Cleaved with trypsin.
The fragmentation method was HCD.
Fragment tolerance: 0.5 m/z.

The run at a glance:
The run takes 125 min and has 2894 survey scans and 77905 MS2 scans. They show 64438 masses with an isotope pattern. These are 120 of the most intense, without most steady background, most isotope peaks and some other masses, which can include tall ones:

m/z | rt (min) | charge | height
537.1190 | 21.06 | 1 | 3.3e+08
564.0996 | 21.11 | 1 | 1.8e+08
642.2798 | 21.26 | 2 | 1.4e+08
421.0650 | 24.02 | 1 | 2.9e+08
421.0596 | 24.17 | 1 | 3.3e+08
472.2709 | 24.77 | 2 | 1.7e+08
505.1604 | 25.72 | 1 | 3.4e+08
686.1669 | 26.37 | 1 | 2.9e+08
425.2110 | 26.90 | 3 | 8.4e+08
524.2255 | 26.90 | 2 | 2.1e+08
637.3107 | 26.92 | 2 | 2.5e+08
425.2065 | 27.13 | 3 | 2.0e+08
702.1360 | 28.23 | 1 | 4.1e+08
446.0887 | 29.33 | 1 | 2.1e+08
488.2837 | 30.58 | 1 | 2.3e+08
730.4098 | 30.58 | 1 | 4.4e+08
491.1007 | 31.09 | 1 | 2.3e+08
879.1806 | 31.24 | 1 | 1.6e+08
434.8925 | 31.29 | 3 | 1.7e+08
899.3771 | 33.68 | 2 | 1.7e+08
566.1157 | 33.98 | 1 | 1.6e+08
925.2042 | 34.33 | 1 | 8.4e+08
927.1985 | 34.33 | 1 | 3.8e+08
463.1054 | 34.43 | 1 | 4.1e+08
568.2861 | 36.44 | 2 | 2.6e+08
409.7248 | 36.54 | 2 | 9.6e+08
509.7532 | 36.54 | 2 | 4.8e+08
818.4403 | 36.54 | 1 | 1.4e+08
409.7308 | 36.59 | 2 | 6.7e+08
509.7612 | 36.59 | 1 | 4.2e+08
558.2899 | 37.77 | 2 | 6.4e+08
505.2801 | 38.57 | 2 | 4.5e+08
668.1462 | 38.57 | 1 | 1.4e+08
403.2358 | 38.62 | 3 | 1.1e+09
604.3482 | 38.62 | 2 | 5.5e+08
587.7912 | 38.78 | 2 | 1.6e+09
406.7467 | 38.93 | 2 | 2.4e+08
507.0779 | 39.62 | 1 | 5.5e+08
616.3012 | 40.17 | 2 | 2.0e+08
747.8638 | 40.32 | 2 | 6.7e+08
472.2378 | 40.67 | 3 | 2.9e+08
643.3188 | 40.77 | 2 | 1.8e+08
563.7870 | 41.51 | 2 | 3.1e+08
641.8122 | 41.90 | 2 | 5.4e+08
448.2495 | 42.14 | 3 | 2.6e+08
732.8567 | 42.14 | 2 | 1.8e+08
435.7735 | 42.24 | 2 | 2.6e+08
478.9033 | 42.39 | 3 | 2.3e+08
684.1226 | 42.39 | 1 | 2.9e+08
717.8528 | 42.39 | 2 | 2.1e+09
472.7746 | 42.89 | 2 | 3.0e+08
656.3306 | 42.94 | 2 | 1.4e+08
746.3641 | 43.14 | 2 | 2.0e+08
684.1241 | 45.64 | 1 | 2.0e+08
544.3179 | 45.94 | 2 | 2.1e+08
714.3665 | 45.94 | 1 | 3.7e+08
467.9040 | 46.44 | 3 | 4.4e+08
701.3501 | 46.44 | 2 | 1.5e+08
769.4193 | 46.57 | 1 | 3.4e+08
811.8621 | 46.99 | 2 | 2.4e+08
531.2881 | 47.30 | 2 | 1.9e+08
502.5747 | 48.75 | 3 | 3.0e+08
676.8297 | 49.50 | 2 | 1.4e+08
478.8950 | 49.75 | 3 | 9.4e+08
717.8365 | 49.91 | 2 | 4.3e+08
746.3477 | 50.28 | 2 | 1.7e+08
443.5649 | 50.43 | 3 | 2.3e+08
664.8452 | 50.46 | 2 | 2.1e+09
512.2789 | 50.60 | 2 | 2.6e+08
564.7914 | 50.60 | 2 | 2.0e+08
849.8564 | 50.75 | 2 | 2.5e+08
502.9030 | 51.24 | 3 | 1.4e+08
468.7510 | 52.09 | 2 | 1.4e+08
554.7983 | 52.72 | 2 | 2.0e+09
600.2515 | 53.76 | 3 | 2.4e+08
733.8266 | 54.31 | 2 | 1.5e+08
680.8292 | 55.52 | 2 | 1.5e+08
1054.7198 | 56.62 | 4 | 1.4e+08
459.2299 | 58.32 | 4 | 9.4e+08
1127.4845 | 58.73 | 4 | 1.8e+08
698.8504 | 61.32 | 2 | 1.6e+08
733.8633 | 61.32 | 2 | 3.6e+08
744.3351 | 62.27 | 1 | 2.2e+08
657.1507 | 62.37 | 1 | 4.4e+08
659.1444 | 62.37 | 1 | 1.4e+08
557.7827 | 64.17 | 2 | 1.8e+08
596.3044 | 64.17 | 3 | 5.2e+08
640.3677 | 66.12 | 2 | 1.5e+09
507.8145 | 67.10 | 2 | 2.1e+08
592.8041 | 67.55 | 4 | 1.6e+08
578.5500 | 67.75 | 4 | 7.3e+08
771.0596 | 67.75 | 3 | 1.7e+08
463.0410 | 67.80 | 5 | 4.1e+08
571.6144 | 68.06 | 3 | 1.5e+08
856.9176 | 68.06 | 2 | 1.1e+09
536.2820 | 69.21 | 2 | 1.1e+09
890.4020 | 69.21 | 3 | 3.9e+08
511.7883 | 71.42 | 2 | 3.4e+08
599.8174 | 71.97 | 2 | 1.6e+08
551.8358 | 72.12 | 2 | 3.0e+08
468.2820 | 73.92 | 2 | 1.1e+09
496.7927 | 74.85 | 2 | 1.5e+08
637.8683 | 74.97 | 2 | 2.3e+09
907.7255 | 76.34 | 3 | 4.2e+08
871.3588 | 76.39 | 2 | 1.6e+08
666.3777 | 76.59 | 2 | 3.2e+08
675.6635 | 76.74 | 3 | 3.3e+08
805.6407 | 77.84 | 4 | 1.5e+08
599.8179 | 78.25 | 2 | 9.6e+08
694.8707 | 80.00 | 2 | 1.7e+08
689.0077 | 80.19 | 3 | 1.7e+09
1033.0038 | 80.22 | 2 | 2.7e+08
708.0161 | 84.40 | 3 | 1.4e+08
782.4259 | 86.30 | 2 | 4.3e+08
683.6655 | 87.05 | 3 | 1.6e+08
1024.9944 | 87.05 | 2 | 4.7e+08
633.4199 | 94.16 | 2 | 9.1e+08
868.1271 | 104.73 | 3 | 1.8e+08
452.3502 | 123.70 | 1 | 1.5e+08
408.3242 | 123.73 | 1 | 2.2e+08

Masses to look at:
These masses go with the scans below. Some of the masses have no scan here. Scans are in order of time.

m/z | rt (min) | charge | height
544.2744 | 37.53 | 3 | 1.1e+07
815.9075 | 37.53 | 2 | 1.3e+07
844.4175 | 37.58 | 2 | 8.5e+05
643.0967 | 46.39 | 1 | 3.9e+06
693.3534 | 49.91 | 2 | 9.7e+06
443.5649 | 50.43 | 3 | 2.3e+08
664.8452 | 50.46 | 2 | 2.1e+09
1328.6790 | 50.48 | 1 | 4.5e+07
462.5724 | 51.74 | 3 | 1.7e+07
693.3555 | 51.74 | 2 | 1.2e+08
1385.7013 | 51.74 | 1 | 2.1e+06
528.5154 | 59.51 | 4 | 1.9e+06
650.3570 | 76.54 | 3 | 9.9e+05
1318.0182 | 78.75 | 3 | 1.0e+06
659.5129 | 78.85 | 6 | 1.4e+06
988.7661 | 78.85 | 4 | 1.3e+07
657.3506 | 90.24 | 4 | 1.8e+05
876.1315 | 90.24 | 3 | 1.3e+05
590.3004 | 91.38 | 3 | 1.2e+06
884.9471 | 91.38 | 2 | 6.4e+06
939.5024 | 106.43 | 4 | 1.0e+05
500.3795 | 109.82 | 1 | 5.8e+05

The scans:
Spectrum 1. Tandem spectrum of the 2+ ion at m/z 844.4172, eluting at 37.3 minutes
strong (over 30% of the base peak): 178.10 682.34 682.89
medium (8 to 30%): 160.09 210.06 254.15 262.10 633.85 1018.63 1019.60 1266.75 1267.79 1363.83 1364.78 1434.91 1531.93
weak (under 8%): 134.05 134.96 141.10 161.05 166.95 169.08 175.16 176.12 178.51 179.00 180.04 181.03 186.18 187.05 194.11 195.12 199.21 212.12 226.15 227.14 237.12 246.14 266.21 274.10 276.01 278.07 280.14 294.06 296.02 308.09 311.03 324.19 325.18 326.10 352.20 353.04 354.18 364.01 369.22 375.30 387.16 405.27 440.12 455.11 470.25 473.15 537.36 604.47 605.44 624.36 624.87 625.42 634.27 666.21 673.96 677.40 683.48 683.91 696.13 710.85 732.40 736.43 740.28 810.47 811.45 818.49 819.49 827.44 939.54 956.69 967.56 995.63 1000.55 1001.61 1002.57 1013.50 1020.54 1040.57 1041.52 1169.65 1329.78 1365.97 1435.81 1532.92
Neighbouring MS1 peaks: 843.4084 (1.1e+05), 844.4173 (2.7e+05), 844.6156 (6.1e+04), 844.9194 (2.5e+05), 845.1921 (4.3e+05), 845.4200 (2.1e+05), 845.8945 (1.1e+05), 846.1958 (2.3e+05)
Assigned peaks: 175.16 -> y1 +R | 369.22 -> y3 +PP | 537.36 -> y5 +PA | 624.36 -> y6 +S | 810.47 -> y8 +GE | 939.54 -> y9 +E | 1040.57 -> y10 +T | 1266.75 -> y12 +PE | 633.85 -> y12++ | 1363.83 -> y13 +P | 682.34 -> y13++ | 1434.91 -> y14 +A | 1531.93 -> y15 +P | 254.15 -> b2 +(+57.02)-VP | 325.18 -> b3 +A | 736.43 -> y7-NH3 | 226.15 -> a2 | 811.45 -> y8 isotope | 1041.52 -> y10 isotope | 1267.79 -> y12 isotope | 1364.78 -> y13 isotope | 1435.81 -> y14 isotope | 1532.92 -> y15 isotope
Proposed peptide: (+57.02)-VPAPPETEGESPAPPR
Reliability: 85%
Could also be: none

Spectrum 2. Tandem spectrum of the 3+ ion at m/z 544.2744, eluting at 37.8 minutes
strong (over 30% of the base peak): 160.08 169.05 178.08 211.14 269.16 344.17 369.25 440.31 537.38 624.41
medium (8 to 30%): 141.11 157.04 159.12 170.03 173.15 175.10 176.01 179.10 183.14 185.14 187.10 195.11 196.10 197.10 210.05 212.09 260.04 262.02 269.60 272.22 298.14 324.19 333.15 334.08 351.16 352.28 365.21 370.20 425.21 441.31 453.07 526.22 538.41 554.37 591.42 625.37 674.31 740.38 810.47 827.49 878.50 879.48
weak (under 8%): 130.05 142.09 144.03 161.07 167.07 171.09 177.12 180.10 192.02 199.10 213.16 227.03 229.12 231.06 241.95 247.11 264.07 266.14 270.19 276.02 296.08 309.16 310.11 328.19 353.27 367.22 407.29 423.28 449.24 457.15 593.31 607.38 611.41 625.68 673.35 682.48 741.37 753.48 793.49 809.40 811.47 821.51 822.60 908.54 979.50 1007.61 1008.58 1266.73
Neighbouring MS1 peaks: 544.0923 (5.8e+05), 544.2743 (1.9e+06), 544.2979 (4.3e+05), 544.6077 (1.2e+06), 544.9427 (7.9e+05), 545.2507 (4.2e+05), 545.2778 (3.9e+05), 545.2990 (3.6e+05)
Against scan 1, this peptide measures about 57.02 Da lighter. Recurring here: scan 1's y1, y3, y5, y6, y8, y12 and y13++. Moved by the same mass: that scan's b2 to 197.10.
Assigned peaks: 175.10 -> y1 +R | 272.22 -> y2 +P | 369.25 -> y3 +P | 185.14 -> y3++ | 440.31 -> y4 +A | 537.38 -> y5 +P | 269.16 -> y5++ | 624.41 -> y6 +S | 753.48 -> y7 +E | 810.47 -> y8 +G | 1266.73 -> y12 | 682.48 -> y13++ +P | 197.10 -> b2 +VP | 365.21 -> b4 +AP | 591.42 -> b6 +PE | 821.51 -> b8 +TE | 878.50 -> b9 +G | 1007.61 -> b10 +E | 351.16 -> y3-H2O | 352.28 -> y3-NH3 | 423.28 -> y4-NH3 | 607.38 -> y6-NH3 | 169.05 -> a2 | 353.27 -> y3-NH3 isotope | 370.20 -> y3 isotope | 441.31 -> y4 isotope | 538.41 -> y5 isotope | 625.37 -> y6 isotope | 811.47 -> y8 isotope | 879.48 -> b9 isotope | 1008.58 -> b10 isotope
Proposed peptide: VPAPPETEGESPAPPR
Reliability: 99%
Could also be: none

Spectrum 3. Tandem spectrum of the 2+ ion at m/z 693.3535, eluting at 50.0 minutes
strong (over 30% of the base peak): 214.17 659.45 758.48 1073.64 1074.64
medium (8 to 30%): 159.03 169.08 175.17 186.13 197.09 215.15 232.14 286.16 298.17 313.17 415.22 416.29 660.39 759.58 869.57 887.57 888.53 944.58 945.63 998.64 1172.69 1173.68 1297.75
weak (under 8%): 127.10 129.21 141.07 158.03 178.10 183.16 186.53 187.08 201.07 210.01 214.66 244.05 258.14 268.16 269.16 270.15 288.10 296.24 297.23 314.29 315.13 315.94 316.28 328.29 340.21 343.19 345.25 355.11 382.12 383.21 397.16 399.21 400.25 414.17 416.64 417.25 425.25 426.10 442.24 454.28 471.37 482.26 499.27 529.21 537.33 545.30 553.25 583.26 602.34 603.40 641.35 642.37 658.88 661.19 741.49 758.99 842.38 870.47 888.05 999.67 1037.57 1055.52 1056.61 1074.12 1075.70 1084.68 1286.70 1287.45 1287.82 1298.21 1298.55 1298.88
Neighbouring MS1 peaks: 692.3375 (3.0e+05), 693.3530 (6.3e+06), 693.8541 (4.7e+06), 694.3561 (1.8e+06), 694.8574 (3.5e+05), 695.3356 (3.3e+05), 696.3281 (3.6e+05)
Assigned peaks: 175.17 -> y1 +R | 232.14 -> y2 +G | 345.25 -> y3 +L | 416.29 -> y4 +A | 545.30 -> y5 +E | 602.34 -> y6 +G | 659.45 -> y7 +G | 758.48 -> y8 +V | 887.57 -> y9 +E | 1073.64 -> y10 +E(+57.02) | 1172.69 -> y11 +V | 1286.70 -> y12 +N | 214.17 -> b2 +VN | 313.17 -> b3 +V | 499.27 -> b4 +E(+57.02) | 328.29 -> y3-NH3 | 399.21 -> y4-NH3 | 641.35 -> y7-H2O | 869.57 -> y9-H2O | 1055.52 -> y10-H2O | 197.09 -> b2-NH3 | 296.24 -> b3-NH3 | 482.26 -> b4-NH3 | 186.13 -> a2 | 603.40 -> y6 isotope | 660.39 -> y7 isotope | 1173.68 -> y11 isotope
Proposed peptide: VNVE(+57.02)EVGGEALGR
Reliability: 70%
Could also be: none

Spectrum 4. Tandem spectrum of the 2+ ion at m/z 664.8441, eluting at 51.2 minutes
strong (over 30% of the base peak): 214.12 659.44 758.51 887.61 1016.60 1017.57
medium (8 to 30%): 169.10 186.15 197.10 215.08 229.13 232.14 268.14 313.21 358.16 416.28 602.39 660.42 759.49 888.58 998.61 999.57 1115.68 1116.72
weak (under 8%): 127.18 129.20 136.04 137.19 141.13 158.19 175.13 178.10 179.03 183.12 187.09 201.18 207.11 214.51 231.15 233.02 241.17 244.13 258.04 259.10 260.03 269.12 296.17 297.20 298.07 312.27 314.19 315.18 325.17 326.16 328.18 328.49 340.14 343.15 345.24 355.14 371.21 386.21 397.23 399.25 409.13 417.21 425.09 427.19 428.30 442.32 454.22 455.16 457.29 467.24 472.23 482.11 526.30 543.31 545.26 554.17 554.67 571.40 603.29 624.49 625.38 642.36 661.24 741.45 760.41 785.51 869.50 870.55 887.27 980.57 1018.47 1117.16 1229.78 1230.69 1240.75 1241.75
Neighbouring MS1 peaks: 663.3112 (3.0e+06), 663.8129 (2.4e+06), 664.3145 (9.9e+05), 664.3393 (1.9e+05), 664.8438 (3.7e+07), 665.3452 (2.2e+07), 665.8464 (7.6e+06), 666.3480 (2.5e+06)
Assigned peaks: 175.13 -> y1 +R | 232.14 -> y2 +G | 345.24 -> y3 +L | 416.28 -> y4 +A | 602.39 -> y6 +GE | 659.44 -> y7 +G | 758.51 -> y8 +V | 887.61 -> y9 +E | 1016.60 -> y10 +E | 1115.68 -> y11 +V | 1229.78 -> y12 +N | 214.12 -> b2 +VN | 313.21 -> b3 +V | 442.32 -> b4 +E | 571.40 -> b5 +E | 158.19 -> y1-NH3 | 741.45 -> y8-NH3 | 869.50 -> y9-H2O | 998.61 -> y10-H2O | 197.10 -> b2-NH3 | 296.17 -> b3-NH3 | 186.15 -> a2 | 543.31 -> a5 | 417.21 -> y4 isotope | 660.42 -> y7 isotope | 759.49 -> y8 isotope | 888.58 -> y9 isotope | 1017.57 -> y10 isotope | 1116.72 -> y11 isotope | 1230.69 -> y12 isotope
Proposed peptide: VNVEEVGGEALGR
Reliability: 99%
Could also be: none

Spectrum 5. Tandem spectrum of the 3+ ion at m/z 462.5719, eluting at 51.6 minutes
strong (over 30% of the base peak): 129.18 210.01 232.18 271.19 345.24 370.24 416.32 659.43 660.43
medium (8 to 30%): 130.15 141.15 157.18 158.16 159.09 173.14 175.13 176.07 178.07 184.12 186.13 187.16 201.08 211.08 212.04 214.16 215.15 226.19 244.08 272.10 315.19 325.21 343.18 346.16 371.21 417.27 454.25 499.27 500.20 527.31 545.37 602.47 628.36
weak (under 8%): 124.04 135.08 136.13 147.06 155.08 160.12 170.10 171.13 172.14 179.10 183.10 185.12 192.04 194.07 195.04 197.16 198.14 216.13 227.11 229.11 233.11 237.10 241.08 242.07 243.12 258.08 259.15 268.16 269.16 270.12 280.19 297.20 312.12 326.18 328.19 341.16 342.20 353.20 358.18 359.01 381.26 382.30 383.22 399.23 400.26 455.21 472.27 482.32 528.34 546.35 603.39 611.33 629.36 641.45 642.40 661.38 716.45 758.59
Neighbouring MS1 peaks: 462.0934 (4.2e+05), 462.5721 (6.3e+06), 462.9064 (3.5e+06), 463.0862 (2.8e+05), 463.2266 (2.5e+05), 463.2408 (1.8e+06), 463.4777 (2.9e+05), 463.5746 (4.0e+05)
Relative to scan 4, this peptide measures about 57.02 Da heavier. Shared peaks include that scan's y1, y2, y3, y4, y6 and y7. Moved by the same mass: scan 4's b2 to 271.19, b3 to 370.24, b4 to 499.27, b5 to 628.36.
Assigned peaks: 175.13 -> y1 +R | 232.18 -> y2 +G | 345.24 -> y3 +L | 173.14 -> y3++ | 416.32 -> y4 +A | 545.37 -> y5 +E | 602.47 -> y6 +G | 659.43 -> y7 +G | 157.18 -> b1 +(+57.02)-V | 271.19 -> b2 +N | 370.24 -> b3 +V | 499.27 -> b4 +E | 628.36 -> b5 +E | 158.16 -> y1-NH3 | 214.16 -> y2-H2O | 215.15 -> y2-NH3 | 527.31 -> y5-H2O | 611.33 -> b5-NH3 | 129.18 -> a1 | 371.21 -> b3 isotope | 417.27 -> y4 isotope | 500.20 -> b4 isotope | 546.35 -> y5 isotope | 603.39 -> y6 isotope | 629.36 -> b5 isotope | 660.43 -> y7 isotope
Proposed peptide: (+57.02)-VNVEEVGGEALGR
Reliability: 90%
Could also be: none

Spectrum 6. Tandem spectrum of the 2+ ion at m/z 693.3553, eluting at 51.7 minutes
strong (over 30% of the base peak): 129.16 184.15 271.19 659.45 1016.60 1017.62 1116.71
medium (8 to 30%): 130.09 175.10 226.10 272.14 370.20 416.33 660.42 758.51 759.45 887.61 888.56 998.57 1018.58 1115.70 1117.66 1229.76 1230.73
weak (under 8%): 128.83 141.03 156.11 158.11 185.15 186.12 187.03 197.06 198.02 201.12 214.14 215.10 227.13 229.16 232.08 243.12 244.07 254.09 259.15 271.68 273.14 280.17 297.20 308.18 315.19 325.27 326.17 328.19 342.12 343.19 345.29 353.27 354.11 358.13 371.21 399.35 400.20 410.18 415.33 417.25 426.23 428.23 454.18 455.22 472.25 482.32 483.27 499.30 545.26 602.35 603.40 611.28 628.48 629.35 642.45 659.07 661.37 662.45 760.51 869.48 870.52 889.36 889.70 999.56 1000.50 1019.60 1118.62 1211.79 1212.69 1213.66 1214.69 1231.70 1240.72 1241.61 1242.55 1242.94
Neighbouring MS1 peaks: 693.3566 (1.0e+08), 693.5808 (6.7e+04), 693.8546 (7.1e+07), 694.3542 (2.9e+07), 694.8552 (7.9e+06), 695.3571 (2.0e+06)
The same neutral mass as scan 5, in a different charge state and at about the same time. Shared peaks include scan 5's b3, b4, y1, y2, y3, y4, y6 and y7.
Assigned peaks: 175.10 -> y1 +R | 232.08 -> y2 +G | 345.29 -> y3 +L | 416.33 -> y4 +A | 602.35 -> y6 +GE | 659.45 -> y7 +G | 758.51 -> y8 +V | 887.61 -> y9 +E | 1016.60 -> y10 +E | 1115.70 -> y11 +V | 1229.76 -> y12 +N | 271.19 -> b2 +(+57.02)-VN | 370.20 -> b3 +V | 499.30 -> b4 +E | 158.11 -> y1-NH3 | 214.14 -> y2-H2O | 328.19 -> y3-NH3 | 642.45 -> y7-NH3 | 869.48 -> y9-H2O | 870.52 -> y9-NH3 | 998.57 -> y10-H2O | 1212.69 -> y12-NH3 | 353.27 -> b3-NH3 | 482.32 -> b4-NH3 | 129.16 -> a1 | 417.25 -> y4 isotope
Proposed peptide: (+57.02)-VNVEEVGGEALGR
Reliability: 80%
Could also be: none

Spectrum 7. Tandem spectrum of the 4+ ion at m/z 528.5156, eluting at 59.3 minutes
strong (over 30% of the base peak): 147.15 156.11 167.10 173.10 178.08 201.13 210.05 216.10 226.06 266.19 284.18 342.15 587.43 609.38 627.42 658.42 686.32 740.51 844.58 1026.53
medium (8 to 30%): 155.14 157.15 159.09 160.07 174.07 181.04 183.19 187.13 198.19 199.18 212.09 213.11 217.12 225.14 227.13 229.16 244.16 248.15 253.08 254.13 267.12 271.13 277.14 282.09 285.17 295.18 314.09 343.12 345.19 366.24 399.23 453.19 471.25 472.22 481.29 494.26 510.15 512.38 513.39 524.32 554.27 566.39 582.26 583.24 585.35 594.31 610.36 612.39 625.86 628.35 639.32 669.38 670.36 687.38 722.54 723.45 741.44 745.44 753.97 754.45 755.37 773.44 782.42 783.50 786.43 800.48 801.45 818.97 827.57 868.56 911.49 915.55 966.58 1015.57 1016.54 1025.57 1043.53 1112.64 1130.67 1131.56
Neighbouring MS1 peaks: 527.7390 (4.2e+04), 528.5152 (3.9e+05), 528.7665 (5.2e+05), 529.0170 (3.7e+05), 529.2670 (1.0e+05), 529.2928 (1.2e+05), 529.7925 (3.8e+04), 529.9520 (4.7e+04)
Assigned peaks: 147.15 -> y1 +K | 284.18 -> y2 +H | 399.23 -> y3 +D | 512.38 -> y4 +L | 627.42 -> y5 +D | 740.51 -> y6 +L | 868.56 -> y7 +K | 1112.64 -> y9 +ED | 753.97 -> y12++ +H(+57.02)SL | 827.57 -> y13++ +F | 201.13 -> b2 +LS | 686.32 -> b11++ | 800.48 -> b13++ +LD | 266.19 -> y2-H2O | 183.19 -> b2-H2O | 587.43 -> b5-H2O | 782.42 -> b6-NH3 | 173.10 -> a2 | 524.32 -> precursor-H2O++++ | 628.35 -> y5 isotope | 741.44 -> y6 isotope
Proposed peptide: LSQEFH(+57.02)SLEDKLDLDHK
Reliability: 30%
Could also be: LSQEFHSLE(+57.02)DKLDLDHK (30%); LSQEFHSLED(+57.02)KLDLDHK (10%)

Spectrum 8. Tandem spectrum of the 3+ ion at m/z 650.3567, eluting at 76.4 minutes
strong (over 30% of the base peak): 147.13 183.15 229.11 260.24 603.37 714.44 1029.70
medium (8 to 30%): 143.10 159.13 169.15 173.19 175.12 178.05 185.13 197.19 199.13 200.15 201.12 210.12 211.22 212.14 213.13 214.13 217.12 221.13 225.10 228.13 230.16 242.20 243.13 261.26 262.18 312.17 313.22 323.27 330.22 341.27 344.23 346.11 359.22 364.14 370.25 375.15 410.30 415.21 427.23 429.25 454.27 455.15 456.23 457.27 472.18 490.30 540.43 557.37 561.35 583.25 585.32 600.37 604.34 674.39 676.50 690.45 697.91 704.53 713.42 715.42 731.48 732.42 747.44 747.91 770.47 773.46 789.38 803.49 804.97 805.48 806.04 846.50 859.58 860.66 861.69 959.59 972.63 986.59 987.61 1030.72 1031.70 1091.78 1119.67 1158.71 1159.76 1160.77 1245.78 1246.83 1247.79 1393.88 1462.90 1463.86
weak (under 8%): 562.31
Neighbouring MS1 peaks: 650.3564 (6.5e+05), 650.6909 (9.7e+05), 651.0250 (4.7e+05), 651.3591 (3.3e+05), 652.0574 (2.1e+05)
Assigned peaks: 147.13 -> y1 +K | 260.24 -> y2 +L | 375.15 -> y3 +D | 490.30 -> y4 +D | 603.37 -> y5 +L | 731.48 -> y6 +Q | 859.58 -> y7 +K | 972.63 -> y8 +L | 1029.70 -> y9 +G | 1158.71 -> y10 +E | 1245.78 -> y11 +S | 747.44 -> y13++ +TF | 804.97 -> y14++ +D | 861.69 -> y15++ +L | 228.13 -> b2 +KV | 341.27 -> b3 +L | 456.23 -> b4 +D | 229.11 -> b4++ | 557.37 -> b5 +T | 704.53 -> b6 +F | 242.20 -> y2-H2O | 585.32 -> y5-H2O | 713.42 -> y6-H2O | 714.44 -> y6-NH3 | 210.12 -> b2-H2O | 323.27 -> b3-H2O | 773.46 -> b7-H2O | 200.15 -> a2 | 457.27 -> b4 isotope | 604.34 -> y5 isotope | 715.42 -> y6-NH3 isotope | 860.66 -> y7 isotope | 1030.72 -> y9 isotope | 1159.76 -> y10 isotope | 1246.83 -> y11 isotope
Proposed peptide: KVLDTFSEGLKQLDDLK
Reliability: 99%
Could also be: none

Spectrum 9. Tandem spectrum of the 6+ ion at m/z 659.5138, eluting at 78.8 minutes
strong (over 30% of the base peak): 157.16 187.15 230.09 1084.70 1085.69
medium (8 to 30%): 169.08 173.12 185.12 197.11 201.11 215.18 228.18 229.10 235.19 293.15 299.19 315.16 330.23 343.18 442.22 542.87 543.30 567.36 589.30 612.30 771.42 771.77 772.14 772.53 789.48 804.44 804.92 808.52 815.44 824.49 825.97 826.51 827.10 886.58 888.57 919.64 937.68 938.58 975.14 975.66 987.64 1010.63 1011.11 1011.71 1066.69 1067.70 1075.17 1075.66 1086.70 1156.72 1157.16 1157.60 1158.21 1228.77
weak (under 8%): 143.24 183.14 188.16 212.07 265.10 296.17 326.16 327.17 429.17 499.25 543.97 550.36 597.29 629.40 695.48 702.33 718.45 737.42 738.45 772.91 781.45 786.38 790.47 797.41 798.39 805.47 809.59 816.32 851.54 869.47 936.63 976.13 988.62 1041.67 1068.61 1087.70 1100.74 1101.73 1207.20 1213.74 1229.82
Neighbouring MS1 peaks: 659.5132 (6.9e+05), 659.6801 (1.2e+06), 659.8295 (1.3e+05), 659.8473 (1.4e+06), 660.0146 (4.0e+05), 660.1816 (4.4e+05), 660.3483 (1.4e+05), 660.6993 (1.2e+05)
Assigned peaks: 442.22 -> y4 | 589.30 -> y5 +F | 718.45 -> y6 +E | 789.48 -> y7 +A | 888.57 -> y8 +V | 987.64 -> y9 +V | 1084.70 -> y10 +P | 542.87 -> y10++ | 975.14 -> y18++ | 1010.63 -> y19++ +A | 1075.17 -> y20++ +E | 1156.72 -> y21++ +Y | 185.12 -> b2 +AI | 629.40 -> b6 | 815.44 -> b8 +AD | 886.58 -> b9 +A | 612.30 -> b6-NH3 | 797.41 -> b8-H2O | 869.47 -> b9-NH3 | 157.16 -> a2 | 771.77 -> y21+++ or b16++ | 790.47 -> y7 isotope | 816.32 -> b8 isotope | 988.62 -> y9 isotope | 1085.69 -> y10 isotope
Proposed peptide: AISNNEADAVTLDGGLVYEAGLKPNNLKPVVAEFHGTK
Reliability: 90%
Could also be: none

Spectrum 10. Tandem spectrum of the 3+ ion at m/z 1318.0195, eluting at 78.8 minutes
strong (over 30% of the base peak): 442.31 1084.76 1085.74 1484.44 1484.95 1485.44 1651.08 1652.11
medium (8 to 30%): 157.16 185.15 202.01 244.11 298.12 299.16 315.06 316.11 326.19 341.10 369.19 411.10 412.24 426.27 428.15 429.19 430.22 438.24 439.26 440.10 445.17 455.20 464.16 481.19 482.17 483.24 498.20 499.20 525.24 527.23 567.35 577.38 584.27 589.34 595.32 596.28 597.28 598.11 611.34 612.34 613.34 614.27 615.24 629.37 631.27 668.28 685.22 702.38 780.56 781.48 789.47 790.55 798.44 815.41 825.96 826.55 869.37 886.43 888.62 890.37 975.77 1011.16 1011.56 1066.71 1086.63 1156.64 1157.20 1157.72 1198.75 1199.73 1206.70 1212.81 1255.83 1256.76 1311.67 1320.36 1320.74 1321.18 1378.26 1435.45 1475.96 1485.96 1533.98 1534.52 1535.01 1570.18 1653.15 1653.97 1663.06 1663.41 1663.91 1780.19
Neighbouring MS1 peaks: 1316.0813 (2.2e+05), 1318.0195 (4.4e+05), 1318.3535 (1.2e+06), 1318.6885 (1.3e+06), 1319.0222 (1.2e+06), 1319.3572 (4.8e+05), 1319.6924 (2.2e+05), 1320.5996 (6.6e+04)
Same neutral mass as scan 9, in a different charge state and at about the same time. The peaks in common include that scan's b8, b9, y4, y5, y7, y8, y10 and y21++.
Assigned peaks: 442.31 -> y4 | 589.34 -> y5 +F | 789.47 -> y7 +AE | 888.62 -> y8 +V | 1084.76 -> y10 +PV | 1212.81 -> y11 +K | 1651.08 -> y15 | 1156.64 -> y21++ | 1484.44 -> y28++ | 1533.98 -> y29++ +V | 185.15 -> b2 +AI | 629.37 -> b6 | 815.41 -> b8 +AD | 886.43 -> b9 +A | 1199.73 -> b12 +VTL | 611.34 -> b6-H2O | 612.34 -> b6-NH3 | 798.44 -> b8-NH3 | 157.16 -> a2 | 613.34 -> b6-NH3 isotope | 790.55 -> y7 isotope | 1085.74 -> y10 isotope | 1652.11 -> y15 isotope
Proposed peptide: AISNNEADAVTLDGGLVYEAGLKPNNLKPVVAEFHGTK
Reliability: 90%
Could also be: none

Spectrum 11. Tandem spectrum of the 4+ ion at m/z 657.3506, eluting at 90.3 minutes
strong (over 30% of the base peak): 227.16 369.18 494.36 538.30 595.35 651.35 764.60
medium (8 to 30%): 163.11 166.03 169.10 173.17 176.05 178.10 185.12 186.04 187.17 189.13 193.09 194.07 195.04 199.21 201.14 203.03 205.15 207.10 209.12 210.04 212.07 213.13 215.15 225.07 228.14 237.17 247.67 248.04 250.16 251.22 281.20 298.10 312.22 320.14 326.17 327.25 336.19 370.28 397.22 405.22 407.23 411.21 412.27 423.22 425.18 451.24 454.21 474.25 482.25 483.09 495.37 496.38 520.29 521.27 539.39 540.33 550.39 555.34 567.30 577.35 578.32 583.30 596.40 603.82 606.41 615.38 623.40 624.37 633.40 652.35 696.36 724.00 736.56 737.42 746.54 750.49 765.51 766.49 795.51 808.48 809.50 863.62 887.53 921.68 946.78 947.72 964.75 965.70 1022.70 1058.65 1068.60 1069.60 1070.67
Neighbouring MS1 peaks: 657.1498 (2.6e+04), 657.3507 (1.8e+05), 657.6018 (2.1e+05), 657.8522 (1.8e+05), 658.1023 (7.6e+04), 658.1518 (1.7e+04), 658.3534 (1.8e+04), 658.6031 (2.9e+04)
Assigned peaks: 326.17 -> y3 +VHA | 397.22 -> y4 +A | 494.36 -> y5 +P | 595.35 -> y6 +T | 1068.60 -> y10 | 451.24 -> b4 | 538.30 -> b5 +S | 651.35 -> b6 +L | 764.60 -> b7 +L | 863.62 -> b8 +V | 577.35 -> y6-H2O | 633.40 -> b6-H2O | 199.21 -> a2 or y4++ | 209.12 -> y2-H2O or b2-H2O | 227.16 -> y2 or b2 | 652.35 -> b6 isotope | 765.51 -> b7 isotope | 1069.60 -> y10 isotope
Proposed peptide: LLSHSLLVTLAC(+57.02)HLPNDFTPAVHA
Reliability: 99%
Could also be: none

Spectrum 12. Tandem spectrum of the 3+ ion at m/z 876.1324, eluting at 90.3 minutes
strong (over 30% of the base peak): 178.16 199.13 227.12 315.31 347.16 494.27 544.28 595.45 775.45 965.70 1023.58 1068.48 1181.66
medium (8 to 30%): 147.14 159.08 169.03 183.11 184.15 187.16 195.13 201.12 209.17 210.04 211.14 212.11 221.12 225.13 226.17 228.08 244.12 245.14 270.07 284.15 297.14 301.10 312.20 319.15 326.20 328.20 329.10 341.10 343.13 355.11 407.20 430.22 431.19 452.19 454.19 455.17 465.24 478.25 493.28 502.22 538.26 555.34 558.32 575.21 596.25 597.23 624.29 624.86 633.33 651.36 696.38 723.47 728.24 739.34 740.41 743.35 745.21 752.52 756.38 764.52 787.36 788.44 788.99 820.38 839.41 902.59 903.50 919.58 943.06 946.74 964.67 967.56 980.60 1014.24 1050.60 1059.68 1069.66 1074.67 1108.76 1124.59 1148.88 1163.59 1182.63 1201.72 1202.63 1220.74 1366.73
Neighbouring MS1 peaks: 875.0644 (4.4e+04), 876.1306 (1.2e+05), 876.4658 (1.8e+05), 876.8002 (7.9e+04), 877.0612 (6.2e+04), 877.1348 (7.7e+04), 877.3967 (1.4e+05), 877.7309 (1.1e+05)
The same neutral mass as scan 11, in a different charge state and at about the same time. Recurring here: that scan's b5, b6, b7, y3, y5, y6 and y10.
Assigned peaks: 227.12 -> y2 +HA | 326.20 -> y3 +V | 494.27 -> y5 +PA | 595.45 -> y6 +T | 1068.48 -> y10 | 1181.66 -> y11 +L | 775.45 -> y14++ +AC(+57.02)H | 226.17 -> b4++ | 538.26 -> b5 +S | 651.36 -> b6 +L | 764.52 -> b7 +L | 964.67 -> b9 +VT | 723.47 -> b13++ | 943.06 -> b17++ | 839.41 -> y8-H2O | 1163.59 -> y11-H2O | 633.33 -> b6-H2O | 1059.68 -> b10-H2O | 199.13 -> a2 or y4++ | 209.17 -> b2-H2O or y2-H2O | 596.25 -> y6 isotope | 1069.66 -> y10 isotope | 1182.63 -> y11 isotope
Proposed peptide: LLSHSLLVTLAC(+57.02)HLPNDFTPAVHA
Reliability: 99%
Could also be: none

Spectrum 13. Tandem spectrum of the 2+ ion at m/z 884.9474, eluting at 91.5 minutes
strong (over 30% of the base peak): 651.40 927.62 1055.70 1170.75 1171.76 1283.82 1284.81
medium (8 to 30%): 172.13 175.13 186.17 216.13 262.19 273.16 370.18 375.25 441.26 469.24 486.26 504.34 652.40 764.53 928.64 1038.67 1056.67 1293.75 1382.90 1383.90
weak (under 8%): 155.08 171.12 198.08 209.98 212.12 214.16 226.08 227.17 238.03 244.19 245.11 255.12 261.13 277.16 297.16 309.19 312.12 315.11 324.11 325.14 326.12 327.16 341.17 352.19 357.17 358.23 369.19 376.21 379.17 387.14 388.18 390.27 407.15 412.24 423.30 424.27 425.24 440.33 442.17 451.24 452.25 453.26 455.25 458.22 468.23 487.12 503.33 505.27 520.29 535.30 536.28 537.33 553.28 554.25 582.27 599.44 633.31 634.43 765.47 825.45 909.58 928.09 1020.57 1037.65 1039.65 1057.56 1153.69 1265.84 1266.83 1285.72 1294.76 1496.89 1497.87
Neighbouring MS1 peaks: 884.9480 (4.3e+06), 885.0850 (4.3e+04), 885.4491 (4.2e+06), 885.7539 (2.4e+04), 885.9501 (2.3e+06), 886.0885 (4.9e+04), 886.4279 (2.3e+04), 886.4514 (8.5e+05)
Assigned peaks: 175.13 -> y1 +R | 262.19 -> y2 +S | 375.25 -> y3 +L | 504.34 -> y4 +E | 651.40 -> y5 +F | 764.53 -> y6 +I | 927.62 -> y7 +Y | 1055.70 -> y8 +Q | 1170.75 -> y9 +D | 1283.82 -> y10 +L | 1382.90 -> y11 +V | 1496.89 -> y12 +N | 172.13 -> b2 +GN | 273.16 -> b3 +T | 387.14 -> b4 +N | 486.26 -> b5 +V | 599.44 -> b6 +L | 244.19 -> y2-H2O | 358.23 -> y3-NH3 | 634.43 -> y5-NH3 | 909.58 -> y7-H2O | 1037.65 -> y8-H2O | 1038.67 -> y8-NH3 | 1153.69 -> y9-NH3 | 155.08 -> b2-NH3 | 255.12 -> b3-H2O | 369.19 -> b4-H2O | 370.18 -> b4-NH3 | 468.23 -> b5-H2O | 469.24 -> b5-NH3 | 582.27 -> b6-NH3 | 825.45 -> b8-NH3 | 458.22 -> a5 | 376.21 -> y3 isotope | 487.12 -> b5 isotope | 505.27 -> y4 isotope | 652.40 -> y5 isotope | 765.47 -> y6 isotope | 1039.65 -> y8-NH3 isotope | 1056.67 -> y8 isotope | 1171.76 -> y9 isotope | 1284.81 -> y10 isotope | 1383.90 -> y11 isotope | 1497.87 -> y12 isotope
Proposed peptide: GNTNVLDQYIFELSR
Reliability: 99%
Could also be: none

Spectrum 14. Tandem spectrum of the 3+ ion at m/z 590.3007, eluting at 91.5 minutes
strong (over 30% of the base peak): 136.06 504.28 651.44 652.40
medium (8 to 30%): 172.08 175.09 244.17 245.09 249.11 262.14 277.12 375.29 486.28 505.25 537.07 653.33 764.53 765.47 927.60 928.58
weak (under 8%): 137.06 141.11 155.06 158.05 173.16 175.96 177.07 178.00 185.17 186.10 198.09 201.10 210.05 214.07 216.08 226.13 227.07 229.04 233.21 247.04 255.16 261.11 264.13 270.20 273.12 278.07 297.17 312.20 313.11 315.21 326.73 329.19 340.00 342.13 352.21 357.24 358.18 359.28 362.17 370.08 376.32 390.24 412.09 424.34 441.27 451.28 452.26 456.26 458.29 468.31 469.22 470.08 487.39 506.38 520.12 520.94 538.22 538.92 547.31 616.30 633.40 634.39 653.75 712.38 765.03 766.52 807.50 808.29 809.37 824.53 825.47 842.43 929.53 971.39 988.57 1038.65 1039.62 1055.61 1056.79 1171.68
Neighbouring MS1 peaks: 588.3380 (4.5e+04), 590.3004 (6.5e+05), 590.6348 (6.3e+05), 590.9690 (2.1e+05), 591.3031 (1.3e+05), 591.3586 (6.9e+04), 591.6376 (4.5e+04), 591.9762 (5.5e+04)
Same neutral mass as scan 13, at another charge and at about the same time. Recurring here: scan 13's y1, y2, y3, y4, y5, y6, y7 and y8.
Assigned peaks: 175.09 -> y1 +R | 262.14 -> y2 +S | 375.29 -> y3 +L | 504.28 -> y4 +E | 651.44 -> y5 +F | 764.53 -> y6 +I | 927.60 -> y7 +Y | 1055.61 -> y8 +Q | 172.08 -> b2 +GN | 273.12 -> b3 +T | 486.28 -> b5 +NV | 842.43 -> b8 +LDQ | 244.17 -> y2-H2O | 136.06 -> imm. Y | 376.32 -> y3 isotope | 487.39 -> b5 isotope | 505.25 -> y4 isotope | 652.40 -> y5 isotope | 1056.79 -> y8 isotope
Proposed peptide: GNTNVLDQYIFELSR
Reliability: 99%
Could also be: none

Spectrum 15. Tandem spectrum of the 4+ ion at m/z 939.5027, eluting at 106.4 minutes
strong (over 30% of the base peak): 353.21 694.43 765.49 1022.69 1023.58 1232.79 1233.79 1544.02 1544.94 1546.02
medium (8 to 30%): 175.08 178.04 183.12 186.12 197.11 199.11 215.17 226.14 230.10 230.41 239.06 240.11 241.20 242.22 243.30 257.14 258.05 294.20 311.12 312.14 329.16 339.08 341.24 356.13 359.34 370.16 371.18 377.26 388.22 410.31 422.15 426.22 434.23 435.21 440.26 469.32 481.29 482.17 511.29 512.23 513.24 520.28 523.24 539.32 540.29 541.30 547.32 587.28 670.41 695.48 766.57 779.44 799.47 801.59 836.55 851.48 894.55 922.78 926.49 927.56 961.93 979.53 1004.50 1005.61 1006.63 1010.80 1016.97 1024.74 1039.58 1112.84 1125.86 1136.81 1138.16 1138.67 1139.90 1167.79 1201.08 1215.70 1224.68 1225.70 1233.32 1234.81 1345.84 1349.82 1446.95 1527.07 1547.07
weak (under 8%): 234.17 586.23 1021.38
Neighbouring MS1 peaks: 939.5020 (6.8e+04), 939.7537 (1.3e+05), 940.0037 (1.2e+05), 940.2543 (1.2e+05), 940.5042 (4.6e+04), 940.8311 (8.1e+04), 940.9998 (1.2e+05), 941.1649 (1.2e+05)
Assigned peaks: 175.08 -> y1 +R | 377.26 -> y3 +AM | 434.23 -> y4 +G | 547.32 -> y5 +L | 694.43 -> y6 +F | 765.49 -> y7 +A | 894.55 -> y8 +E | 1022.69 -> y9 +Q | 1232.79 -> y11 +PI | 1345.84 -> y12 +L | 1446.95 -> y13 +T | 1544.02 -> y14 +P | 1138.16 -> y21++ | 243.30 -> b2 +EL | 371.18 -> b3 +Q | 926.49 -> b8 | 1039.58 -> b9 +L | 1167.79 -> b10 +Q | 359.34 -> y3-H2O | 1215.70 -> y11-NH3 | 353.21 -> b3-H2O | 481.29 -> b4-H2O | 1021.38 -> b9-H2O | 215.17 -> a2 | 1349.82 -> b12-H2O or y25-H2O++ | 435.21 -> y4 isotope | 695.48 -> y6 isotope | 766.57 -> y7 isotope | 1544.94 -> y14 isotope
Proposed peptide: ELQQPQDSLQLSLGNALFTKPTLPIQEAFLGAMR
Reliability: 99%
Could also be: none

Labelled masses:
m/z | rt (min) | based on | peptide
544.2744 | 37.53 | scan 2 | VPAPPETEGESPAPPR
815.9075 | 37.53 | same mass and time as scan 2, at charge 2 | VPAPPETEGESPAPPR
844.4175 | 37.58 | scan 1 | (+57.02)-VPAPPETEGESPAPPR
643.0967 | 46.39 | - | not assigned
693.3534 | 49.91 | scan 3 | VNVE(+57.02)EVGGEALGR (uncertain)
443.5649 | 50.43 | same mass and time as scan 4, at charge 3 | VNVEEVGGEALGR
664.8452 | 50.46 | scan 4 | VNVEEVGGEALGR
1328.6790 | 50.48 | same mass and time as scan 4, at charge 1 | VNVEEVGGEALGR
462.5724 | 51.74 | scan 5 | (+57.02)-VNVEEVGGEALGR
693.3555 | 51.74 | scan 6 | (+57.02)-VNVEEVGGEALGR (uncertain)
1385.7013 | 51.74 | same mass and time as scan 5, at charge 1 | (+57.02)-VNVEEVGGEALGR
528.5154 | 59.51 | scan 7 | LSQEFH(+57.02)SLEDKLDLDHK (only a guess)
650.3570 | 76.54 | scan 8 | KVLDTFSEGLKQLDDLK
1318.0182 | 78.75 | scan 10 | AISNNEADAVTLDGGLVYEAGLKPNNLKPVVAEFHGTK
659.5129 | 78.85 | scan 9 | AISNNEADAVTLDGGLVYEAGLKPNNLKPVVAEFHGTK
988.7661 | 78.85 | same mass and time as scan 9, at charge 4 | AISNNEADAVTLDGGLVYEAGLKPNNLKPVVAEFHGTK
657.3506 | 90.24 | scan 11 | LLSHSLLVTLAC(+57.02)HLPNDFTPAVHA
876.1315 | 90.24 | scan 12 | LLSHSLLVTLAC(+57.02)HLPNDFTPAVHA
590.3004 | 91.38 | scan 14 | GNTNVLDQYIFELSR
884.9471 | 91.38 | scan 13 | GNTNVLDQYIFELSR
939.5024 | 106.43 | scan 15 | ELQQPQDSLQLSLGNALFTKPTLPIQEAFLGAMR
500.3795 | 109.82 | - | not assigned